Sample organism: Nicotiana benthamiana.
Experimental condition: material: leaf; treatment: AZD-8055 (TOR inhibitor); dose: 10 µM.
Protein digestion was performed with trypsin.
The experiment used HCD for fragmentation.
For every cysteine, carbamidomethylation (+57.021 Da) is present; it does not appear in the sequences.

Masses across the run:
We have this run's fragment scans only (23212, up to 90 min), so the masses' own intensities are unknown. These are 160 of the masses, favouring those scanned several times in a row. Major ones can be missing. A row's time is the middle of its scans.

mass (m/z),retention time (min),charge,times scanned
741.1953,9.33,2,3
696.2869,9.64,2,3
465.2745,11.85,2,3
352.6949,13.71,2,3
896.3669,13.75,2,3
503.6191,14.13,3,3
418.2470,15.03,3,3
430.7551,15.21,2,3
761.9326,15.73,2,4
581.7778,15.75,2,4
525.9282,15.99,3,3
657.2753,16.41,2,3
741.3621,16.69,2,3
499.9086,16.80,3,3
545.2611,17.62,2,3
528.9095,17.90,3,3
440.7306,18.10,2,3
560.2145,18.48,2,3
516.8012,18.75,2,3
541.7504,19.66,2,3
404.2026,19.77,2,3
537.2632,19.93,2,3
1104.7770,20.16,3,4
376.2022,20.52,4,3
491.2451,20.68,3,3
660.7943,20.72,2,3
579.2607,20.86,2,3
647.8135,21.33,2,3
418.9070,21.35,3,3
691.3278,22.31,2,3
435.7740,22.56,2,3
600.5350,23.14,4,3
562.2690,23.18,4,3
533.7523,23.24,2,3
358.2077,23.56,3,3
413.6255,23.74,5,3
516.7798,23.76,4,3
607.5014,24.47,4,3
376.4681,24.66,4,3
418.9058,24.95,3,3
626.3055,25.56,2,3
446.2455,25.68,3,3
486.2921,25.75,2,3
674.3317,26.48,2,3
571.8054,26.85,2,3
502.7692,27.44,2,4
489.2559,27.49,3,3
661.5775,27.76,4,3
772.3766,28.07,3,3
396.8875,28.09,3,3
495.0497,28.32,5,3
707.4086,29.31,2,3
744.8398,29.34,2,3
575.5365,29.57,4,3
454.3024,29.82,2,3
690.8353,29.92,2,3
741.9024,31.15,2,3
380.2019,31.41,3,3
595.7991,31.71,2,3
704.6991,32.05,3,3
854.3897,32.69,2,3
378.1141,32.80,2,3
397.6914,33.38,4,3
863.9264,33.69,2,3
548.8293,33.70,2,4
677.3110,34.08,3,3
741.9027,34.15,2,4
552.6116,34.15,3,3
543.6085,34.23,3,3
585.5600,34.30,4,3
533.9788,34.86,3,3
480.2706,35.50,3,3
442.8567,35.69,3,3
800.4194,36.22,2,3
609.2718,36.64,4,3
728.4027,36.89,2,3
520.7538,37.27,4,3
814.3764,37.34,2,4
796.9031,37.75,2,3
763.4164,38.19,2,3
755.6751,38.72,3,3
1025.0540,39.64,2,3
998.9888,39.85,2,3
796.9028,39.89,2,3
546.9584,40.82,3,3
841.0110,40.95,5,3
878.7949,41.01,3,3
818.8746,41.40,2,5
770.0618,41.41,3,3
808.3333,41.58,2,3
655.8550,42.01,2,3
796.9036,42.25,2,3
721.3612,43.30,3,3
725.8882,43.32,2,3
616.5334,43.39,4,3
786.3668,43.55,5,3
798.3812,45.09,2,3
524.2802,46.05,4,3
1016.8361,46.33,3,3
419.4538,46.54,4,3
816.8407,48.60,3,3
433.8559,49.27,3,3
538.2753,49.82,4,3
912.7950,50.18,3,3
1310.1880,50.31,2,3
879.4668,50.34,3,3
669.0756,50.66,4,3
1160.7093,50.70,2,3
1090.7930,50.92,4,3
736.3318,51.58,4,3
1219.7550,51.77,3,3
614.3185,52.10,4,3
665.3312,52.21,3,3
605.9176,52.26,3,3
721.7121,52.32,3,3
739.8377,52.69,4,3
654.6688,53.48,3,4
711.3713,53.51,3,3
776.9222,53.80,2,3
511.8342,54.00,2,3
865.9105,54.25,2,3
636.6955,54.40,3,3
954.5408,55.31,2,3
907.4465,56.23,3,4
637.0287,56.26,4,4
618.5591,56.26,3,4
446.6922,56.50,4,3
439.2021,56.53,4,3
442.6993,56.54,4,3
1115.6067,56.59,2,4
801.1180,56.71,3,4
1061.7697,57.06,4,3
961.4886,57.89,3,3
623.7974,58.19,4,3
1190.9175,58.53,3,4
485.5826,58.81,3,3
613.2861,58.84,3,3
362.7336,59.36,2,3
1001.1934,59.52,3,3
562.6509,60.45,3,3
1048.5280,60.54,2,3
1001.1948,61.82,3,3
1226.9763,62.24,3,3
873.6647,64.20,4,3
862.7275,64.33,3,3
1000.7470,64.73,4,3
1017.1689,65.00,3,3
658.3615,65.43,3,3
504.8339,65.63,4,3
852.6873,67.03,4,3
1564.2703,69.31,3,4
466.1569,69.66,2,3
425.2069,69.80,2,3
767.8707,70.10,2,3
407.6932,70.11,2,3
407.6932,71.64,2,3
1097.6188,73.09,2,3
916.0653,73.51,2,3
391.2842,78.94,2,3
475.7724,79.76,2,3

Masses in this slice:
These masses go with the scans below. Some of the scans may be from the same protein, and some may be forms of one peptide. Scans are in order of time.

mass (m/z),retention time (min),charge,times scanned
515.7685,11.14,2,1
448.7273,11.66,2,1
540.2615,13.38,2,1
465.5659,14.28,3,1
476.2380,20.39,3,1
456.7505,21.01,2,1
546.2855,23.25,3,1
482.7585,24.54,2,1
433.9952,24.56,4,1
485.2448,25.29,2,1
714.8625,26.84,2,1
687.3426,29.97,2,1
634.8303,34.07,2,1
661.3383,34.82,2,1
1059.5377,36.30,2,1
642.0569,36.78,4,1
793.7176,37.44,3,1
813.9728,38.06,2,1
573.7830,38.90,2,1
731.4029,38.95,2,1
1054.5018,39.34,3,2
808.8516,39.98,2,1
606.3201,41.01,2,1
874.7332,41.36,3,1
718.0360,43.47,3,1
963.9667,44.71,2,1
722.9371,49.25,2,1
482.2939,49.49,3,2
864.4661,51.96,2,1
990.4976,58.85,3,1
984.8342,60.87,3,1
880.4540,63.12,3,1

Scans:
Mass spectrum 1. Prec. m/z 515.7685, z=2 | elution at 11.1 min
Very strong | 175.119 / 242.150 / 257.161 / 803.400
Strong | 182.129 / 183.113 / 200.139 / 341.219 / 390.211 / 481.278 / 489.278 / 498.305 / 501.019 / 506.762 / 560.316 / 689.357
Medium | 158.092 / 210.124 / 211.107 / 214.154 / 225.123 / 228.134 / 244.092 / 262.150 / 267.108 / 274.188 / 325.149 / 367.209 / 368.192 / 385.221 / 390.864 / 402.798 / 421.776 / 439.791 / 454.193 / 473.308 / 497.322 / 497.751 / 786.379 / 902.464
Fragment ions: y1 175.119 | y7 803.400 | prec-H2O^2+ 506.762 | a2 200.139 | y5 560.316 | y4 489.278 | y6 689.357 | y3 390.211 | y1-NH3 158.092 | b3-NH3 325.149 | b2 228.134 | b2-H2O 210.124 | b4-NH3 454.193 | internal NE 244.092 | y2 262.150 | y8 902.464 | y7-NH3 786.379 | b2-NH3 211.107
ID: QVNEAVQSR
P(correct): 99%
Protein: ATP-dependent Clp protease proteolytic subunit (LOC104242665, A0A1U7YB67, Nicotiana sylvestris)

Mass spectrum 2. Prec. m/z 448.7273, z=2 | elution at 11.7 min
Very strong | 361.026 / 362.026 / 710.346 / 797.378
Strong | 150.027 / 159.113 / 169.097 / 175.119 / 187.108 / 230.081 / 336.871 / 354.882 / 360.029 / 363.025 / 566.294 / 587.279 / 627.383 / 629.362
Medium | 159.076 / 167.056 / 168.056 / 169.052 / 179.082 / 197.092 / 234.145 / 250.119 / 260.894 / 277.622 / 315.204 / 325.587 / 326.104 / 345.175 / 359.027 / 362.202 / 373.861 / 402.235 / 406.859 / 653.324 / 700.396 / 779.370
Fragment ions: y8 797.378 | y7 710.346 | a2 159.113 | b2 187.108 | b2-H2O 169.097 | y5 566.294 | y6 653.324 | y8-H2O 779.370 | y2 234.145 | y3 362.202 | y3-NH3 345.175
ID: VSGSGFQSK
P(correct): 99%
Protein: Xyloglucan endotransglucosylase/hydrolase (LOC104216637, A0A1U7VAI7, Nicotiana sylvestris)

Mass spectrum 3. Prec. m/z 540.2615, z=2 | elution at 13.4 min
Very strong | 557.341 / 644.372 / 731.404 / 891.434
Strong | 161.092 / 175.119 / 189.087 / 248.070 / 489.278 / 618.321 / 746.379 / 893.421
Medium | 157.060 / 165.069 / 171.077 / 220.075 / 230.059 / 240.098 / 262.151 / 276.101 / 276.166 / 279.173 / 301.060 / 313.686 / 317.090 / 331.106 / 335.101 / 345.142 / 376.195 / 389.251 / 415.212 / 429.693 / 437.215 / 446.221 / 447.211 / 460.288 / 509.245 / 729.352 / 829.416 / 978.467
Fragment ions: y7 731.404 | y5 557.341 | y8 891.434 | y6 644.372 | a2 161.092 | b2 189.087 | y1 175.119 | internal SC 248.070 | y8^2+ 446.221 | internal SC-CO 220.075 | b3-H2O 331.106 | y5^2+ 279.173 | internal SCS-H2O 317.090 | y9 978.467 | internal SCS 335.101 | y2 276.166 | y4 460.288 | b2-H2O 171.077 | internal SC-H2O 230.059 | y3 389.251 | y6-H2O^2+ 313.686 | y8-H2O^2+ 437.215
ID: TSCSSPALTR
P(correct): 99%
Protein: Embryo-specific protein ATS3B (LOC107772422, A0A1S3Y582, Nicotiana tabacum)
Likely also present: STM[Oxidation]QELNSR/2 at m/z 541.25, with y2 262.151 | y3 376.195 | y4 489.278 | y5 618.321 | y6 746.379 | y7 893.421

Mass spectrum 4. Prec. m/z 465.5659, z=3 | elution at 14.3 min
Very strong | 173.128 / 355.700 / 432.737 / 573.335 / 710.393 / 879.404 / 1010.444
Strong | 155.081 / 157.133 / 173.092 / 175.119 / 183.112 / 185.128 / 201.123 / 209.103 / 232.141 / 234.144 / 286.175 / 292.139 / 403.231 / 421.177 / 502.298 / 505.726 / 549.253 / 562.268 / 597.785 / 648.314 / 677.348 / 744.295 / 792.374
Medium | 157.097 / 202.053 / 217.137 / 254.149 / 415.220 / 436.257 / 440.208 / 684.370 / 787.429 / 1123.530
Fragment ions: y9 1010.444 | y8 879.404 | a2 173.128 | internal AI-CO 157.133 | y9^2+ 505.726 | y11^2+ 597.785 | y12^2+ 648.314 | y2 234.144 | b2 201.123 | y10^2+ 562.268 | internal AI 185.128 | y3-H2O^2+ 173.092 | y6 677.348 | y7 792.374 | y5 549.253 | internal TAI 286.175 | b2-H2O 183.112 | y8^2+ 440.208 | y10 1123.530 | b3-H2O 254.149
ID: VTAIMSDKGEESK
P(correct): 99%
Protein: a variant or close relative of Elongation factor TuA, chloroplastic (TUFA, Q40450, Nicotiana sylvestris)
Likely also present: AM[Oxidation]HAVIDR/2 at m/z 464.74, with y1 175.119 | y3 403.231 | y4 502.298 | y5 573.335 | y6 710.393

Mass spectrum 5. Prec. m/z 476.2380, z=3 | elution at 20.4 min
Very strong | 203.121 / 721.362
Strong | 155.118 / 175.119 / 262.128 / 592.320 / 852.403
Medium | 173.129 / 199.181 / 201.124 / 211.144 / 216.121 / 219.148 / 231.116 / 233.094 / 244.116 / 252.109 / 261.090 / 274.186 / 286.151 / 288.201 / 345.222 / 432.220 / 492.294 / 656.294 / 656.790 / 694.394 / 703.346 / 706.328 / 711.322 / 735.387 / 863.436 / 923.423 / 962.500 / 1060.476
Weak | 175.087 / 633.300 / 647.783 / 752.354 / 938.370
Fragment ions: y1 175.119 | y7 863.436 | y6 735.387 | y7^2+ 432.220 | y8 962.500
ID: YGGSVVQDYKGPR picked at isotope +1
P(correct): 35%
Could also be: anything else - 65%
Protein: Protein disulfide-isomerase (PDI1, A0A9E7VCC7, Nicotiana benthamiana), if the peptide is right

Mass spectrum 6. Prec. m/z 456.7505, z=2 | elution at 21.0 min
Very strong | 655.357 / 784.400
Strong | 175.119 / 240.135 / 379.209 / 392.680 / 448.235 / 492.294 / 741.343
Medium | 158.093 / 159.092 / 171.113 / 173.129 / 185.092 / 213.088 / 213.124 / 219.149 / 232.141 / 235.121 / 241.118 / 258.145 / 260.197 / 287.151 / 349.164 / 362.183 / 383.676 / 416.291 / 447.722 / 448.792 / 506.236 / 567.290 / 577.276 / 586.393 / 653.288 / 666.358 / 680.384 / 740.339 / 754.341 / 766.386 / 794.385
Fragment ions: y6 784.400 | y5 655.357 | y1 175.119 | y4 492.294 | prec-NH3^2+ 448.235 | y3 379.209 | b2-H2O 240.135 | y6-H2O 766.386 | b2-NH3 241.118 | y1-NH3 158.093 | y3-NH3 362.183 | y2 232.141 | b2 258.145
ID: KEYLFGR
P(correct): 99%
Protein: Xyloglucan endotransglucosylase/hydrolase (LOC104216637, A0A1U7VAI7, Nicotiana sylvestris)

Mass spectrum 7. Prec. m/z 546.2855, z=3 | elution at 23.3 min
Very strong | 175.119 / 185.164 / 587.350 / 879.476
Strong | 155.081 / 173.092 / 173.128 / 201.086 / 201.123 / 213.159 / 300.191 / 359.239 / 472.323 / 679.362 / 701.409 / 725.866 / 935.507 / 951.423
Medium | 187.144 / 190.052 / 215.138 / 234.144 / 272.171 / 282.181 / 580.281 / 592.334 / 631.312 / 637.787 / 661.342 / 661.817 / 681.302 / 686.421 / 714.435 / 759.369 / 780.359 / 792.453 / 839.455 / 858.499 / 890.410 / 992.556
Fragment ions: y5 587.350 | y1 175.119 | y4 472.323 | y3 359.239 | b10 951.423 | a2 173.092 | b2 201.086 | y6 686.421 | b8 780.359
ID: AELSHGANNGVDIAIR
P(correct): 90%
Protein: a variant or close relative of Ascorbate peroxidase (APX, Q42941, Nicotiana tabacum)

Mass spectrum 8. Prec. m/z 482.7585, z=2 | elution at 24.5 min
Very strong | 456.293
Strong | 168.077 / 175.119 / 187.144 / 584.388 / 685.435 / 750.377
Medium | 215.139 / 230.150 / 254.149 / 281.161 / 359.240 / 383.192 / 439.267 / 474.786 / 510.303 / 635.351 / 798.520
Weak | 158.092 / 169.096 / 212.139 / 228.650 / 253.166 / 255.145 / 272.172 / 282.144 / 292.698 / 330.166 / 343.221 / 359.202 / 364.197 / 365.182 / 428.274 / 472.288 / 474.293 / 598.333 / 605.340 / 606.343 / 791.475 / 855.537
Fragment ions: a2 187.144 | y6 750.377 | y1 175.119 | y5 635.351 | b2 215.139 | y2 272.172 | y4 472.288 | y2-NH3 255.145 | y3 359.202 | y1-NH3 158.092 | b3 330.166
ID: TLDYLSPR
P(correct): 99%
Protein: Subtilisin-like protease SBT5.6 (LOC107785766, A0A1S3ZDS6, Nicotiana tabacum)

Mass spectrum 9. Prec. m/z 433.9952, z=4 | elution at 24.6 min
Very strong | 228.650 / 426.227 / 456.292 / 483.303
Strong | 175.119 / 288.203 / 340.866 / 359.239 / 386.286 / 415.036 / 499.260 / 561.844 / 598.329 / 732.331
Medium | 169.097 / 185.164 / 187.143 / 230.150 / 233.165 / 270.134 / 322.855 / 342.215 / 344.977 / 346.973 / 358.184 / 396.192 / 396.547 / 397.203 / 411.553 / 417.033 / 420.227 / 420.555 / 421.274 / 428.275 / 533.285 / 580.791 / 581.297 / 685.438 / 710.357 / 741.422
Fragment ions: no ion series assigned
ID: unknown

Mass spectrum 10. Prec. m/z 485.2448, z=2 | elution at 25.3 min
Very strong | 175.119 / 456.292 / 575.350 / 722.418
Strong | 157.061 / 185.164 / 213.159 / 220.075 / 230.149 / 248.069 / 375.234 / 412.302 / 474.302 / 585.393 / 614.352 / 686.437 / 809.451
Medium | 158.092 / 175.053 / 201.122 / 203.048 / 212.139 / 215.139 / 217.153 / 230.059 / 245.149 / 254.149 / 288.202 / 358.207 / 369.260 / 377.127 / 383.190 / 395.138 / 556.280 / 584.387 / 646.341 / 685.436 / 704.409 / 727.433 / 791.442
Fragment ions: y4-H2O 456.292 | y6 722.418 | y5 575.350 | y1 175.119 | y7 809.451 | a2 220.075 | y3 375.234 | y4 474.302 | b2 248.069 | b3-H2O 377.127 | b2-H2O 230.059 | y2 288.202 | y7-H2O 791.442 | internal TV 201.122 | b3 395.138 | y6-H2O 704.409 | y3-NH3 358.207 | y1-NH3 158.092
ID: CSFTVSIR
P(correct): 99%
Protein: Embryo-specific protein ATS3B (LOC107772422, A0A1S3Y582, Nicotiana tabacum)

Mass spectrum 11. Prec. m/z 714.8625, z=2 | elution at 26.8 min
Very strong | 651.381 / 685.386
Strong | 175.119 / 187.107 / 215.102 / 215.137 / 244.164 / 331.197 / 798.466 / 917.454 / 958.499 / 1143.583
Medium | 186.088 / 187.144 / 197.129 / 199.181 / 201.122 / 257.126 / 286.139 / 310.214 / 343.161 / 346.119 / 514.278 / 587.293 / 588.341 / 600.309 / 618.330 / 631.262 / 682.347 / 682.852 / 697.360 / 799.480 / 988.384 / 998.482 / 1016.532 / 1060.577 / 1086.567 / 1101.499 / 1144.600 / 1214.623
Fragment ions: y7 685.386 | b2 215.102 | a2 187.107 | y9 958.499 | y11 1143.583 | y8 798.466 | y2 244.164 | y3 331.197 | b3 286.139 | y12 1214.623 | internal AGQ 257.126 | internal GQ 186.088 | y10 1086.567 | b6 631.262 | y6 588.341 | y5-NH3 514.278 | internal SL 201.122 | internal GQC 346.119 | b4 343.161
ID: DVAGQCLPGSLSPK
P(correct): 99%
Protein: Subtilisin-like protease SBT5.6 (LOC107785766, A0A1S3ZDS6, Nicotiana tabacum)

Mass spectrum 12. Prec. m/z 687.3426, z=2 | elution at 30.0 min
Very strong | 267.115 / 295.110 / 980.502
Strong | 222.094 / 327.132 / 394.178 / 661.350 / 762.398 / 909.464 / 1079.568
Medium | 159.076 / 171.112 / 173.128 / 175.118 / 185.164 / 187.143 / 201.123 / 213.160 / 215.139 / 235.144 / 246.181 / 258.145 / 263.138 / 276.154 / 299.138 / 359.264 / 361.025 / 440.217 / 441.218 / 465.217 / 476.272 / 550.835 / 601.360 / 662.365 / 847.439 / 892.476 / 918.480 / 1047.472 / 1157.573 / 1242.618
Fragment ions: a2 267.115 | b2 295.110 | y9 980.502 | y8 909.464 | y10 1079.568 | y7 762.398 | b3 394.178 | y6 661.350 | y4 476.272 | internal VA 171.112 | internal SI-CO 173.128 | internal YV 263.138 | internal YV-CO 235.144 | internal SI 201.123 | y2-H2O 258.145 | y2 276.154 | b4 465.217 | internal TG 159.076
ID: MYVAFTGQSIEK
P(correct): 99%
Protein: ATP-dependent Clp protease proteolytic subunit (LOC104242665, A0A1U7YB67, Nicotiana sylvestris)

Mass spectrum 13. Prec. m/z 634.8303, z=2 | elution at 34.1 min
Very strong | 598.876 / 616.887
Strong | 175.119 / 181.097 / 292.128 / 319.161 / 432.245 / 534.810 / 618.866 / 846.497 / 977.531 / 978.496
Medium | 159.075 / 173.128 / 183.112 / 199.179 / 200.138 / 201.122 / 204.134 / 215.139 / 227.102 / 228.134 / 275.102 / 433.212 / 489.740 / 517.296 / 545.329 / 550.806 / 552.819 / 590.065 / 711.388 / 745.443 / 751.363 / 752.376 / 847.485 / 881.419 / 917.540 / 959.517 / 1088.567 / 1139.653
Fragment ions: b2 292.128 | y9 977.531 | y3 319.161 | y4 432.245 | y8 846.497 | y2 204.134 | b2-NH3 275.102 | y5 545.329 | y7 745.443 | internal MTSL 433.212 | y9-H2O 959.517 | y10-NH3 1088.567
ID: YQMTSLILN[Deamidated]GK
P(correct): 99%
Protein: Coatomer subunit epsilon (LOC104249163, A0A1U7YIA4, Nicotiana sylvestris)

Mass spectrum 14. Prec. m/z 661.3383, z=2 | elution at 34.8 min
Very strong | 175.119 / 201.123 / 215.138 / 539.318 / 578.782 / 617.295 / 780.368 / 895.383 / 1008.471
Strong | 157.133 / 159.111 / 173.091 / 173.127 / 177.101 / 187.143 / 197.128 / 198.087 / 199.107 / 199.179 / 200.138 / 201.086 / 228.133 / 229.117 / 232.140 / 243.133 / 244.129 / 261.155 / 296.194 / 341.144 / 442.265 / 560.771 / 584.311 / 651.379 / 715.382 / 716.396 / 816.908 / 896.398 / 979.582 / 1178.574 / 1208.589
Fragment ions: y10 1008.471 | y9 895.383 | y8 780.368 | b2 201.123 | y7 617.295 | y1 175.119 | a2 173.127 | y2 232.140 | b3-H2O 296.194 | y12 1208.589
ID: ISLLDYGGVGDGR
P(correct): 50%
Could also be: ISILDYGGVGDGR - 50%
The I/L forms fit the peaks equally well.
Protein: Probable polygalacturonase (LOC104219003, A0A1U7VSJ7, Nicotiana sylvestris)

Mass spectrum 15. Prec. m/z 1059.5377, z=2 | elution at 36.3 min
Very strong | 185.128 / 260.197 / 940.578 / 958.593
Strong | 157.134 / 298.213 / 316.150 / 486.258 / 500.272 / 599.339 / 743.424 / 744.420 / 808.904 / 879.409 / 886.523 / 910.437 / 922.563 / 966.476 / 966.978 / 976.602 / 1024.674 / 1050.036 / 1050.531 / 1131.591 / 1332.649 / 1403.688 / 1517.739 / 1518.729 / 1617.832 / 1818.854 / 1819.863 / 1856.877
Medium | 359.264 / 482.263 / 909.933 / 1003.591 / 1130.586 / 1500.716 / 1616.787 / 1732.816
Fragment ions: no ion series assigned
ID: not identified

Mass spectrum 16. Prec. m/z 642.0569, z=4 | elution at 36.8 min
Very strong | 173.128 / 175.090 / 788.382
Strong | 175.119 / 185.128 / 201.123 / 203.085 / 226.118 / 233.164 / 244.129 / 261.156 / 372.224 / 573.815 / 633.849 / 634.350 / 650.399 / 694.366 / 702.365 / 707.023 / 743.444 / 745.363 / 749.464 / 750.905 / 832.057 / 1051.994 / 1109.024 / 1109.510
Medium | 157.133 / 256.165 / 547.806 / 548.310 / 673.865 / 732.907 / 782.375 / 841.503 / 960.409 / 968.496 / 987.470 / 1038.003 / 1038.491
Fragment ions: y21^3+ 788.382 | a2 175.090 | internal TV-CO 173.128 | y20^3+ 745.363 | y2 261.156 | internal TV 201.123 | b2 203.085 | internal AI 185.128 | y19^3+ 707.023 | y10^2+ 573.815 | y22^3+ 832.057 | y13^2+ 702.365 | y20-NH3^2+ 1109.024 | y2-NH3 244.129 | internal AI-CO 157.133 | y12^2+ 673.865
ID: AMEDAIREMDGAEFGDRPITVNK
P(correct): 90%
Protein: Glycine-rich RNA-binding protein GRP1A-like isoform X1 (LOC104227768, A0A1U7WIA6, Nicotiana sylvestris)

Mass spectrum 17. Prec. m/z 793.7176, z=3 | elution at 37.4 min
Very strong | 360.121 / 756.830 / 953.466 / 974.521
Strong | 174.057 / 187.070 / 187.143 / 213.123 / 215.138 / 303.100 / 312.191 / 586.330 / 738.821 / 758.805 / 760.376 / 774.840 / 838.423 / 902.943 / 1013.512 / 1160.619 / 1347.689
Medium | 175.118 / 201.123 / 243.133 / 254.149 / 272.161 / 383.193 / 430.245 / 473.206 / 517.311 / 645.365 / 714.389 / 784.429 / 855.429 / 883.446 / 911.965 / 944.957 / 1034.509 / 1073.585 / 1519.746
Fragment ions: no ion series assigned
ID: not identified

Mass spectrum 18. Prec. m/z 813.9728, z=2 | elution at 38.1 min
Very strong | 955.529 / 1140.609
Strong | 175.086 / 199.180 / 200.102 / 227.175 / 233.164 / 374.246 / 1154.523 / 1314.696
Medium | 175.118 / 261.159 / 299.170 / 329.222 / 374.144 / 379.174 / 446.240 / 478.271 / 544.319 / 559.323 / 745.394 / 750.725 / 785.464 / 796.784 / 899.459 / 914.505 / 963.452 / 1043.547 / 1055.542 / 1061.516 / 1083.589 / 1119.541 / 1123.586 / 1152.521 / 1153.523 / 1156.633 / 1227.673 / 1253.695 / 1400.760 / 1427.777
Fragment ions: y9 955.529 | y11 1140.609 | b2 227.175 | b3 374.246 | internal AQ 200.102 | a2 199.180 | internal IF-CO 233.164 | y12 1253.695 | internal IF 261.159 | y10 1083.589 | y1 175.118 | y13 1400.760 | internal FIGQ 446.240 | y7 745.394 | y11-NH3 1123.586 | internal IGQ 299.170 | y5 544.319 | y9^2+ 478.271
ID: IIFIGQPINSAVAQR
P(correct): 99%
Protein: ATP-dependent Clp protease proteolytic subunit (LOC104242665, A0A1U7YB67, Nicotiana sylvestris)

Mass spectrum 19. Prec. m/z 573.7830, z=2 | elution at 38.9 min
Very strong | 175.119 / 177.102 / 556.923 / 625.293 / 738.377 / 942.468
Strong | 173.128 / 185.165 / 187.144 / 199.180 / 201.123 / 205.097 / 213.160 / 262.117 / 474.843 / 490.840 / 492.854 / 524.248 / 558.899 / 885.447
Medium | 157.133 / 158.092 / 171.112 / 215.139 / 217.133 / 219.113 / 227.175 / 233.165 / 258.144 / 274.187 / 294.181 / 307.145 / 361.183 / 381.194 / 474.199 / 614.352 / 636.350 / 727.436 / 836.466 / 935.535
Fragment ions: a2 177.102 | y8 942.468 | y6 738.377 | y5 625.293 | y1 175.119 | b2 205.097 | b3 262.117 | y4 524.248 | internal LT-CO 187.144 | y7 885.447 | internal LT 215.139 | y3 361.183 | y1-NH3 158.092
ID: GFGFLTYADR
P(correct): 99%
Protein: Glycine-rich RNA-binding protein GRP1A-like isoform X1 (LOC104227768, A0A1U7WIA6, Nicotiana sylvestris)

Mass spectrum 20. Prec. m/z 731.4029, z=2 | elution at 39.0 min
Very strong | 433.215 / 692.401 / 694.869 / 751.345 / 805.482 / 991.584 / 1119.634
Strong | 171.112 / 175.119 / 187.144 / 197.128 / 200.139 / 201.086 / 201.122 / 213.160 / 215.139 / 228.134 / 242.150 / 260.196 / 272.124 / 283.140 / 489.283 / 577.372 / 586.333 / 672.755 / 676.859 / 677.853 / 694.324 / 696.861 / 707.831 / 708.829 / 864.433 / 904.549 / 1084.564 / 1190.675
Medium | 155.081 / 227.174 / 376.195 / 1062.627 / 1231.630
Fragment ions: y7 805.482 | y6 692.401 | y11 1119.634 | y9 991.584 | b3 272.124 | y5 577.372 | y12 1190.675 | y8 904.549 | y2 260.196 | y10 1062.627
ID: AAEAGASVLN[Deamidated]GLFLK
P(correct): 99%
Protein: Geranylgeranyl diphosphate reductase, chloroplastic (CHLP, Q9ZS34, Nicotiana tabacum)

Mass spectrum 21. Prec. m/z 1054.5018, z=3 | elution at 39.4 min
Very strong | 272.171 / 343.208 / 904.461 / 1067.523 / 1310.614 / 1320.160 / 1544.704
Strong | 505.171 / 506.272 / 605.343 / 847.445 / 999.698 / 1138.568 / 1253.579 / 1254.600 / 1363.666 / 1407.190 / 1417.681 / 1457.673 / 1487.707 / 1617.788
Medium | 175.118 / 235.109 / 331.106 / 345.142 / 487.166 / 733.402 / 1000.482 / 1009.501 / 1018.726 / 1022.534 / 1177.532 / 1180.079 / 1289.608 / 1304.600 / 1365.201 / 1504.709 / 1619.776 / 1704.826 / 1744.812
Fragment ions: y8 904.461 | y12 1310.614 | y24^2+ 1320.160 | y9 1067.523 | y2 272.171 | y3 343.208 | y14 1544.704 | y10 1138.568 | y13 1457.673 | y4 506.272 | y26^2+ 1407.190 | b13 1417.681 | y7 847.445 | y5 605.343 | y11 1253.579 | b14-NH3 1487.707 | b5-H2O 505.171 | b15 1617.788 | y25^2+ 1363.666 | b16 1704.826 | y1 175.118 | y16 1744.812 | b14 1504.709 | internal SF 235.109 | y6 733.402 | b12 1304.600 | b3-H2O 331.106
ID: TSCSSPALTRDQISLSFGDAYGNQVYAPR
P(correct): 99%
Protein: Embryo-specific protein ATS3B (LOC107772422, A0A1S3Y582, Nicotiana tabacum)

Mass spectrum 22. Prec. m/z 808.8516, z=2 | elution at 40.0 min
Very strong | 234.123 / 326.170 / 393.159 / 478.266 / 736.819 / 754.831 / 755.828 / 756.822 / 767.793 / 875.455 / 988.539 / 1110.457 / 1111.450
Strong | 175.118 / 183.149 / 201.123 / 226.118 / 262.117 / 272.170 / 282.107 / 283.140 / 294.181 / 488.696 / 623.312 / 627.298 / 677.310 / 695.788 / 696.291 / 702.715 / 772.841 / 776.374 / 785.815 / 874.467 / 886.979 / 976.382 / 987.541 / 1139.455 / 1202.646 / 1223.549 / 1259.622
Fragment ions: a2 234.123 | y8 1110.457 | b3 393.159 | b2 262.117 | y2 294.181 | y9 1223.549
ID: NFMIYNYCTDFK picked at isotope +1
P(correct): 75%
Could also be: anything else - 25%
Protein: Xyloglucan endotransglucosylase/hydrolase (LOC104216637, A0A1U7VAI7, Nicotiana sylvestris), if the peptide is right

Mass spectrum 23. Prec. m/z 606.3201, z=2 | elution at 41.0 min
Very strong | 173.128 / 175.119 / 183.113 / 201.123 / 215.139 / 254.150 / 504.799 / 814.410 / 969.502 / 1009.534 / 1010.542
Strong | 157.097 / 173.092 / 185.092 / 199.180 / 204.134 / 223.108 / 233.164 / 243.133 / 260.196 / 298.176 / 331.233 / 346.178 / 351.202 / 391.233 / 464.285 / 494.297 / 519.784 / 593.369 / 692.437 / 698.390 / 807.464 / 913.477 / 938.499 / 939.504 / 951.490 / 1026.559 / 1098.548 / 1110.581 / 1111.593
Fragment ions: a2 215.139 | y9 969.502 | b2 243.133 | y10 1098.548 | y3 351.202 | y9-H2O 951.490 | y6 698.390 | y2 204.134 | y4 464.285
ID: LEGDVSFLFGK
P(correct): 99%
Protein: Polygalacturonase inhibitor-like (LOC104224086, A0A1U7WI88, Nicotiana sylvestris)

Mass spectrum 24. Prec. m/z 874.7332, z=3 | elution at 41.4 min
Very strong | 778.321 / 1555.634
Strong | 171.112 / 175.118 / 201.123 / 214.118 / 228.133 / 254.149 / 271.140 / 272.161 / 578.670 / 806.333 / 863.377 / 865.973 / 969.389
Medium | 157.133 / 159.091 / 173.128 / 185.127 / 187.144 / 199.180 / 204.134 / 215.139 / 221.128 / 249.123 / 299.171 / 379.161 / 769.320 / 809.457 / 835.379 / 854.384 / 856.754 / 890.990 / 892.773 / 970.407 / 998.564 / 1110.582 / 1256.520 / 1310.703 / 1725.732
Fragment ions: y12^2+ 778.321 | y12 1555.634 | y6 806.333 | y7 969.389 | internal NVG 271.140 | b2 171.112 | internal VT 201.123 | b3 272.161 | internal NV 214.118 | y1 175.118 | b3-H2O 254.149 | y14^2+ 863.377 | y14 1725.732 | internal TF-CO 221.128 | imm(W) 159.091 | internal VT-CO 173.128 | y9 1256.520 | y12-H2O^2+ 769.320 | internal TYN 379.161 | internal TF 249.123
ID: AVTFTYNVGIPSDTWYGHNYCR picked at isotope +1
P(correct): 70%
Could also be: AVTFTYN[Deamidated]VGIPSDTWYGHNYCR - 20%
Either deamidation, or the instrument picked a heavier isotope.
Protein: Embryo-specific protein ATS3B (LOC107772422, A0A1S3Y582, Nicotiana tabacum)

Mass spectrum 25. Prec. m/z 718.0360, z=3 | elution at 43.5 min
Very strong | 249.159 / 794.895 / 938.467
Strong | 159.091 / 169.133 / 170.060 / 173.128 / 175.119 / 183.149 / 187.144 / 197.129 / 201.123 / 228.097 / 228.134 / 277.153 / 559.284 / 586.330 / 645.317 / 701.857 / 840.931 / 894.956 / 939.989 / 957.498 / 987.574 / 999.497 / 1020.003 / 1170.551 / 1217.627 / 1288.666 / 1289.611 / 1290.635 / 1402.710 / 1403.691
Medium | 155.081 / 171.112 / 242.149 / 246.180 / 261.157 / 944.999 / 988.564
Fragment ions: a2 249.159 | y17^2+ 938.467 | y14^2+ 794.895 | imm(W) 159.091 | y13^2+ 701.857 | internal SL 201.123 | y13 1402.710 | b2 277.153 | internal SL-CO 173.128 | y9 987.574 | internal GGL 228.134 | y16^2+ 894.956 | y11 1217.627 | y18^2+ 1020.003 | y12 1288.666 | internal GL 171.112 | y2 246.180
ID: IYSSLWNADDWATRGGLVK
P(correct): 90%
Protein: Xyloglucan endotransglucosylase/hydrolase (LOC104216637, A0A1U7VAI7, Nicotiana sylvestris)

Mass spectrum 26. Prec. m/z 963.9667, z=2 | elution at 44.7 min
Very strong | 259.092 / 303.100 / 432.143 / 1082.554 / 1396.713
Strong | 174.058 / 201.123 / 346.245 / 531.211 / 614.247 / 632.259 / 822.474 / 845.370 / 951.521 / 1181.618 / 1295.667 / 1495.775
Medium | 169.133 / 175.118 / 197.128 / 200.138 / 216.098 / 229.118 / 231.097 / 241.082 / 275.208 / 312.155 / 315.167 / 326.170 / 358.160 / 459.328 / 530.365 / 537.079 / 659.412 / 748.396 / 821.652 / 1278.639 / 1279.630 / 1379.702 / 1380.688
Fragment ions: b3 432.143 | y12 1396.713 | internal EE 259.092 | y9 1082.554 | b2 303.100 | b4 531.211 | y11 1295.667 | b1 174.058 | b7 845.370 | b5-H2O 614.247 | y10 1181.618 | y3 346.245 | b5 632.259 | y8 951.521 | internal VT 201.123 | y13 1495.775 | y7 822.474 | y5 530.365 | internal AK 200.138 | y4 459.328 | internal EE-H2O 241.082 | y13^2+ 748.396 | y2 275.208 | internal TN 216.098 | y6 659.412 | internal EEV 358.160 | internal VTN 315.167 | internal EE-CO 231.097 | internal EV 229.118 | y11-NH3 1278.639
ID: [Acetyl]-MEEVTNVMEYEAIAKK
P(correct): 99%
Protein: (S)-2-hydroxy-acid oxidase (LOC104245167, A0A1U7YAR6, Nicotiana sylvestris)

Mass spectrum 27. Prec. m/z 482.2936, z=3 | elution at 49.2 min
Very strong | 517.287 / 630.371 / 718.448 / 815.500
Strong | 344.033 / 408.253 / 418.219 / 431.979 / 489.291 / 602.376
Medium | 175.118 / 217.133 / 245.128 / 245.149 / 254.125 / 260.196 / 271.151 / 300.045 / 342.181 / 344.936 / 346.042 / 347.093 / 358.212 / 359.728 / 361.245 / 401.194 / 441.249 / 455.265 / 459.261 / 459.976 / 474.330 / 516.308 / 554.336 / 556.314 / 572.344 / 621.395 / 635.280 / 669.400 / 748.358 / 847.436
Fragment ions: b4 517.287 | b5 630.371 | y6 718.448 | y7 815.500 | a5 602.376 | y7^2+ 408.253 | a4 489.291 | b3 418.219 | y5 621.395 | y6^2+ 359.728 | b2 271.151 | internal PF 245.128 | y4 474.330 | internal PFL 358.212 | y3 361.245 | internal PPFLT 556.314 | internal LPPF 455.265 | y2 260.196 | b2-NH3 254.125 | internal PF-CO 217.133 | internal PFLT 459.261 | internal PPFLTL 669.400 | internal PPF 342.181 | b3-NH3 401.194 | internal PFLTL 572.344
ID: NRFVLPPFLTLK
P(correct): 99%
Protein: (S)-2-hydroxy-acid oxidase (LOC104245167, A0A1U7YAR6, Nicotiana sylvestris)

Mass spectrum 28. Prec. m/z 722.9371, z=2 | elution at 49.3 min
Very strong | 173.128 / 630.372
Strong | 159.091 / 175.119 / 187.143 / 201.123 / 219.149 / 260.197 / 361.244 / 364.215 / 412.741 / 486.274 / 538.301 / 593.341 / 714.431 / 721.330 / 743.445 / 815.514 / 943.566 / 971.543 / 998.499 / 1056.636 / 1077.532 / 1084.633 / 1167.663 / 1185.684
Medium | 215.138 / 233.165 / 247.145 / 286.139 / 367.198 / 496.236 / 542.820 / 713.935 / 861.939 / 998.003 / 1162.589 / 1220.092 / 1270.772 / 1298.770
Same neutral mass as scan 27, in a different charge state and at about the same time. Recurring here: that scan's b5, y2 and y3.
Fragment ions: b5 630.372 | internal FV-CO 219.149 | b8 971.543 | b6^2+ 364.215 | b9 1084.633 | y3 361.244 | y2 260.197 | b7^2+ 412.741 | b10 1185.684 | a9 1056.636 | b8^2+ 486.274 | internal LT-CO 187.143 | prec-NH3^2+ 714.431 | b10-H2O 1167.663 | b10^2+ 593.341 | b11 1298.770 | internal LT 215.138 | a11 1270.772 | internal FV 247.145 | prec-H2O^2+ 713.935 | b9^2+ 542.820
ID: NRFVLPPFLTLK
P(correct): 98%
Protein: (S)-2-hydroxy-acid oxidase (LOC104245167, A0A1U7YAR6, Nicotiana sylvestris)

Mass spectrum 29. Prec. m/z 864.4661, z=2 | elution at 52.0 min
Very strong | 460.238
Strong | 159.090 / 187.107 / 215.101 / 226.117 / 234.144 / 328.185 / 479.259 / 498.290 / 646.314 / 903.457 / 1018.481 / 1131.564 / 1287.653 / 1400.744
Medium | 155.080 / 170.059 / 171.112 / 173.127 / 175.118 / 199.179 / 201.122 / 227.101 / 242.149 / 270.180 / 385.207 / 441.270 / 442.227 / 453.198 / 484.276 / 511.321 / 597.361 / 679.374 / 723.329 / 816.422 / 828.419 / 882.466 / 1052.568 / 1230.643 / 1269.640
Fragment ions: y4 460.238 | b2 215.101 | b3 328.185 | y12 1287.653 | y10 1131.564 | b5 498.290 | a2 187.107 | y9 1018.481 | y5 646.314 | y2 234.144 | y8 903.457 | imm(W) 159.090 | y13 1400.744 | b6 597.361 | internal GVLD 385.207 | internal IG 171.112 | y11 1230.643 | internal PE 227.101 | internal IGV 270.180 | y7 816.422 | y12-H2O 1269.640 | b4 441.270 | y4-H2O 442.227
ID: DVIIGVLDSGLWPESK
P(correct): 98%
Protein: Subtilisin-like protease SBT5.6 (LOC107785766, A0A1S3ZDS6, Nicotiana tabacum)

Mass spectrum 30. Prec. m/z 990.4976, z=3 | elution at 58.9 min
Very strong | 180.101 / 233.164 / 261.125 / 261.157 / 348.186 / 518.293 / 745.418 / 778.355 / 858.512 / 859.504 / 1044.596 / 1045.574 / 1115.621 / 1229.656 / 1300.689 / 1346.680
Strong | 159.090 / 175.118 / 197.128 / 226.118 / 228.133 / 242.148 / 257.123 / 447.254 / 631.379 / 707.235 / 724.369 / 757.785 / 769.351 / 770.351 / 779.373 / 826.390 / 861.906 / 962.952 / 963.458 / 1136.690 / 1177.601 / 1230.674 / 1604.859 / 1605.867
Fragment ions: y8 745.418 | y10 1044.596 | y9 858.512 | y13 1300.689 | y4 348.186 | y12 1229.656 | y6 518.293 | b2 261.125 | y11 1115.621 | b13^2+ 778.355 | b17^2+ M+1 963.458 | y5 447.254 | b15-NH3^2+ 861.906 | internal QL 242.148 | b17^2+ 962.952 | b2-CH4SO 197.128 | y7 631.379 | internal QV 228.133 | imm(W) 159.090 | internal QQ 257.123 | b14-NH3^2+ 826.390 | b13-H2O^2+ 769.351
ID: IM[Oxidation]QQVDEDHTLTQLANAWLNLAVGGSK picked at isotope +1
P(correct): 90%
Protein: Coatomer subunit epsilon (LOC104249163, A0A1U7YIA4, Nicotiana sylvestris)

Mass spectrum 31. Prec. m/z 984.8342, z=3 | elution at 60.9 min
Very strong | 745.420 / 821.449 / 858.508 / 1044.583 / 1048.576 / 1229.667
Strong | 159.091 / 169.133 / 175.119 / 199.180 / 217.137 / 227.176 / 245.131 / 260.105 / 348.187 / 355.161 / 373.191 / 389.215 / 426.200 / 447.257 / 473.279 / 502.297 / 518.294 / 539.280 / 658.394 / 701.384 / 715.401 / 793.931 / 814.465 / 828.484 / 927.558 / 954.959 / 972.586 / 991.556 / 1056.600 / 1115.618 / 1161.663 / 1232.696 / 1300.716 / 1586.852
Fragment ions: y10 1044.583 | y9 858.508 | y8 745.420 | y12 1229.667 | y4 348.187 | a2 217.137 | y13 1300.716 | y6 518.294 | y11 1115.618 | y5 447.257 | b2 245.131 | imm(W) 159.091 | b17^2+ 954.959 | internal MQ 260.105 | b3 373.191
ID: IMQQVDEDHTLTQLANAWLNLAVGGSK
P(correct): 90%
Protein: Coatomer subunit epsilon (LOC104249163, A0A1U7YIA4, Nicotiana sylvestris)

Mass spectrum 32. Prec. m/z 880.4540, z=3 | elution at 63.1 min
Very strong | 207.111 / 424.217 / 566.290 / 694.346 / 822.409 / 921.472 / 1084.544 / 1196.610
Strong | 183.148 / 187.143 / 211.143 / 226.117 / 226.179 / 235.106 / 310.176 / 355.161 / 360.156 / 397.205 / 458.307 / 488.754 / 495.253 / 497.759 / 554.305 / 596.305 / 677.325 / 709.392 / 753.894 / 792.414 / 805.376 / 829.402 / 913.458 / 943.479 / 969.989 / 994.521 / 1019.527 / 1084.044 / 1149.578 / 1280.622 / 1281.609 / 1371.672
Fragment ions: y7 822.409 | y8 921.472 | y5 566.290 | y6 694.346 | y3 424.217 | a2 207.111 | y11 1280.622 | y4 495.253 | y10 1149.578 | y7-NH3 805.376 | internal IMD 360.156 | y2 310.176 | internal PLAD 397.205 | b2 235.106 | internal PL 211.143 | internal PL-CO 183.148 | b9 943.479 | y6-NH3 677.325
ID: AYPLADAQLTTTIMDLVQQAANYK
P(correct): 90%
Protein: NHP2-like protein 1 (LOC104222431, A0A1U7WCM0, Nicotiana sylvestris)

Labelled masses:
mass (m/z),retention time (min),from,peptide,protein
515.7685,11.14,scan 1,QVNEAVQSR,ATP-dependent Clp protease proteolytic subunit (A0A1U7YB67)
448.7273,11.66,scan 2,VSGSGFQSK,Xyloglucan endotransglucosylase/hydrolase (A0A1U7VAI7)
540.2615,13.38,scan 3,TSCSSPALTR,Embryo-specific protein ATS3B (A0A1S3Y582)
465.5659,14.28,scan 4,VTAIMSDKGEESK,a variant or close relative of TUFA
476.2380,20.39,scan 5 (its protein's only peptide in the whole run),YGGSVVQDYKGPR picked at isotope +1 (only a guess),"PDI1, if the peptide is right (rests on one peptide)"
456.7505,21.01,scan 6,KEYLFGR,Xyloglucan endotransglucosylase/hydrolase (A0A1U7VAI7)
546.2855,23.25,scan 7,AELSHGANNGVDIAIR,a variant or close relative of APX
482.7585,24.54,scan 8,TLDYLSPR,Subtilisin-like protease SBT5.6 (A0A1S3ZDS6)
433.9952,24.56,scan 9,unknown,-
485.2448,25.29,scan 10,CSFTVSIR,Embryo-specific protein ATS3B (A0A1S3Y582)
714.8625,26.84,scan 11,DVAGQCLPGSLSPK,Subtilisin-like protease SBT5.6 (A0A1S3ZDS6)
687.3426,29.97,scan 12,MYVAFTGQSIEK,ATP-dependent Clp protease proteolytic subunit (A0A1U7YB67)
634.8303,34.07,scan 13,YQMTSLILN[Deamidated]GK,Coatomer subunit epsilon (A0A1U7YIA4)
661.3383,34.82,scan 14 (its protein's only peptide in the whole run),ISLLDYGGVGDGR (I or L uncertain),Probable polygalacturonase (A0A1U7VSJ7) (rests on one peptide)
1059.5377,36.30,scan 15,unknown,-
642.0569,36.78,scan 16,AMEDAIREMDGAEFGDRPITVNK,Glycine-rich RNA-binding protein GRP1A-like isoform X1 (A0A1U7WIA6)
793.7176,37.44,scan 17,unknown,-
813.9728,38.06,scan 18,IIFIGQPINSAVAQR,ATP-dependent Clp protease proteolytic subunit (A0A1U7YB67)
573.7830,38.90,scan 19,GFGFLTYADR,Glycine-rich RNA-binding protein GRP1A-like isoform X1 (A0A1U7WIA6)
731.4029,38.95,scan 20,AAEAGASVLN[Deamidated]GLFLK,CHLP
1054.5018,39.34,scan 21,TSCSSPALTRDQISLSFGDAYGNQVYAPR,Embryo-specific protein ATS3B (A0A1S3Y582)
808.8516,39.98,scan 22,NFMIYNYCTDFK picked at isotope +1 (uncertain),"Xyloglucan endotransglucosylase/hydrolase (A0A1U7VAI7), if the peptide is right"
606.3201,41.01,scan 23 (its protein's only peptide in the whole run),LEGDVSFLFGK,Polygalacturonase inhibitor-like (A0A1U7WI88) (rests on one peptide)
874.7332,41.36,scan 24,AVTFTYNVGIPSDTWYGHNYCR picked at isotope +1 (uncertain),Embryo-specific protein ATS3B (A0A1S3Y582)
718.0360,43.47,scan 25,IYSSLWNADDWATRGGLVK,Xyloglucan endotransglucosylase/hydrolase (A0A1U7VAI7)
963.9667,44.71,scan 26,[Acetyl]-MEEVTNVMEYEAIAKK,(S)-2-hydroxy-acid oxidase (A0A1U7YAR6)
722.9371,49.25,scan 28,NRFVLPPFLTLK,(S)-2-hydroxy-acid oxidase (A0A1U7YAR6)
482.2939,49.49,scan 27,NRFVLPPFLTLK,(S)-2-hydroxy-acid oxidase (A0A1U7YAR6)
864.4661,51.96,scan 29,DVIIGVLDSGLWPESK,Subtilisin-like protease SBT5.6 (A0A1S3ZDS6)
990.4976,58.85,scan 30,IM[Oxidation]QQVDEDHTLTQLANAWLNLAVGGSK picked at isotope +1,Coatomer subunit epsilon (A0A1U7YIA4)
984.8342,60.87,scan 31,IMQQVDEDHTLTQLANAWLNLAVGGSK,Coatomer subunit epsilon (A0A1U7YIA4)
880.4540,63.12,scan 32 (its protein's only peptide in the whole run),AYPLADAQLTTTIMDLVQQAANYK,NHP2-like protein 1 (A0A1U7WCM0) (rests on one peptide)

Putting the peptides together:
- Scans 1, 12 and 18: 3 peptides of ATP-dependent Clp protease proteolytic subunit (LOC104242665, A0A1U7YB67, Nicotiana sylvestris). These scans cover residues 109-123, 219-227 and 233-244 of its 274 residues.
- Scans 2, 6 and 25: 3 peptides of Xyloglucan endotransglucosylase/hydrolase (LOC104216637, A0A1U7VAI7, Nicotiana sylvestris). These scans cover residues 53-68 and 182-200 of its 273 residues. Scan 22 may belong here too.
- Scans 3, 10, 21 and 24: 4 peptides of Embryo-specific protein ATS3B (LOC107772422, A0A1S3Y582, Nicotiana tabacum). These scans cover residues 51-87 and 141-162 of its 193 residues.
- Scans 8, 11 and 29: 3 peptides of Subtilisin-like protease SBT5.6 (LOC107785766, A0A1S3ZDS6, Nicotiana tabacum). These scans cover residues 141-156, 209-216 and 404-417 of its 775 residues.
- Scans 13, 30 and 31: 2 peptides of Coatomer subunit epsilon (LOC104249163, A0A1U7YIA4, Nicotiana sylvestris). These scans cover residues 160-186 and 201-211 of its 291 residues.
- Scans 16 and 19: 2 peptides of Glycine-rich RNA-binding protein GRP1A-like isoform X1 (LOC104227768, A0A1U7WIA6, Nicotiana sylvestris). These scans cover residues 50-59 and 61-83 of its 275 residues.
- Scans 26, 27 and 28: 2 peptides of (S)-2-hydroxy-acid oxidase (LOC104245167, A0A1U7YAR6, Nicotiana sylvestris). These scans cover residues 1-16 and 171-182 of its 371 residues.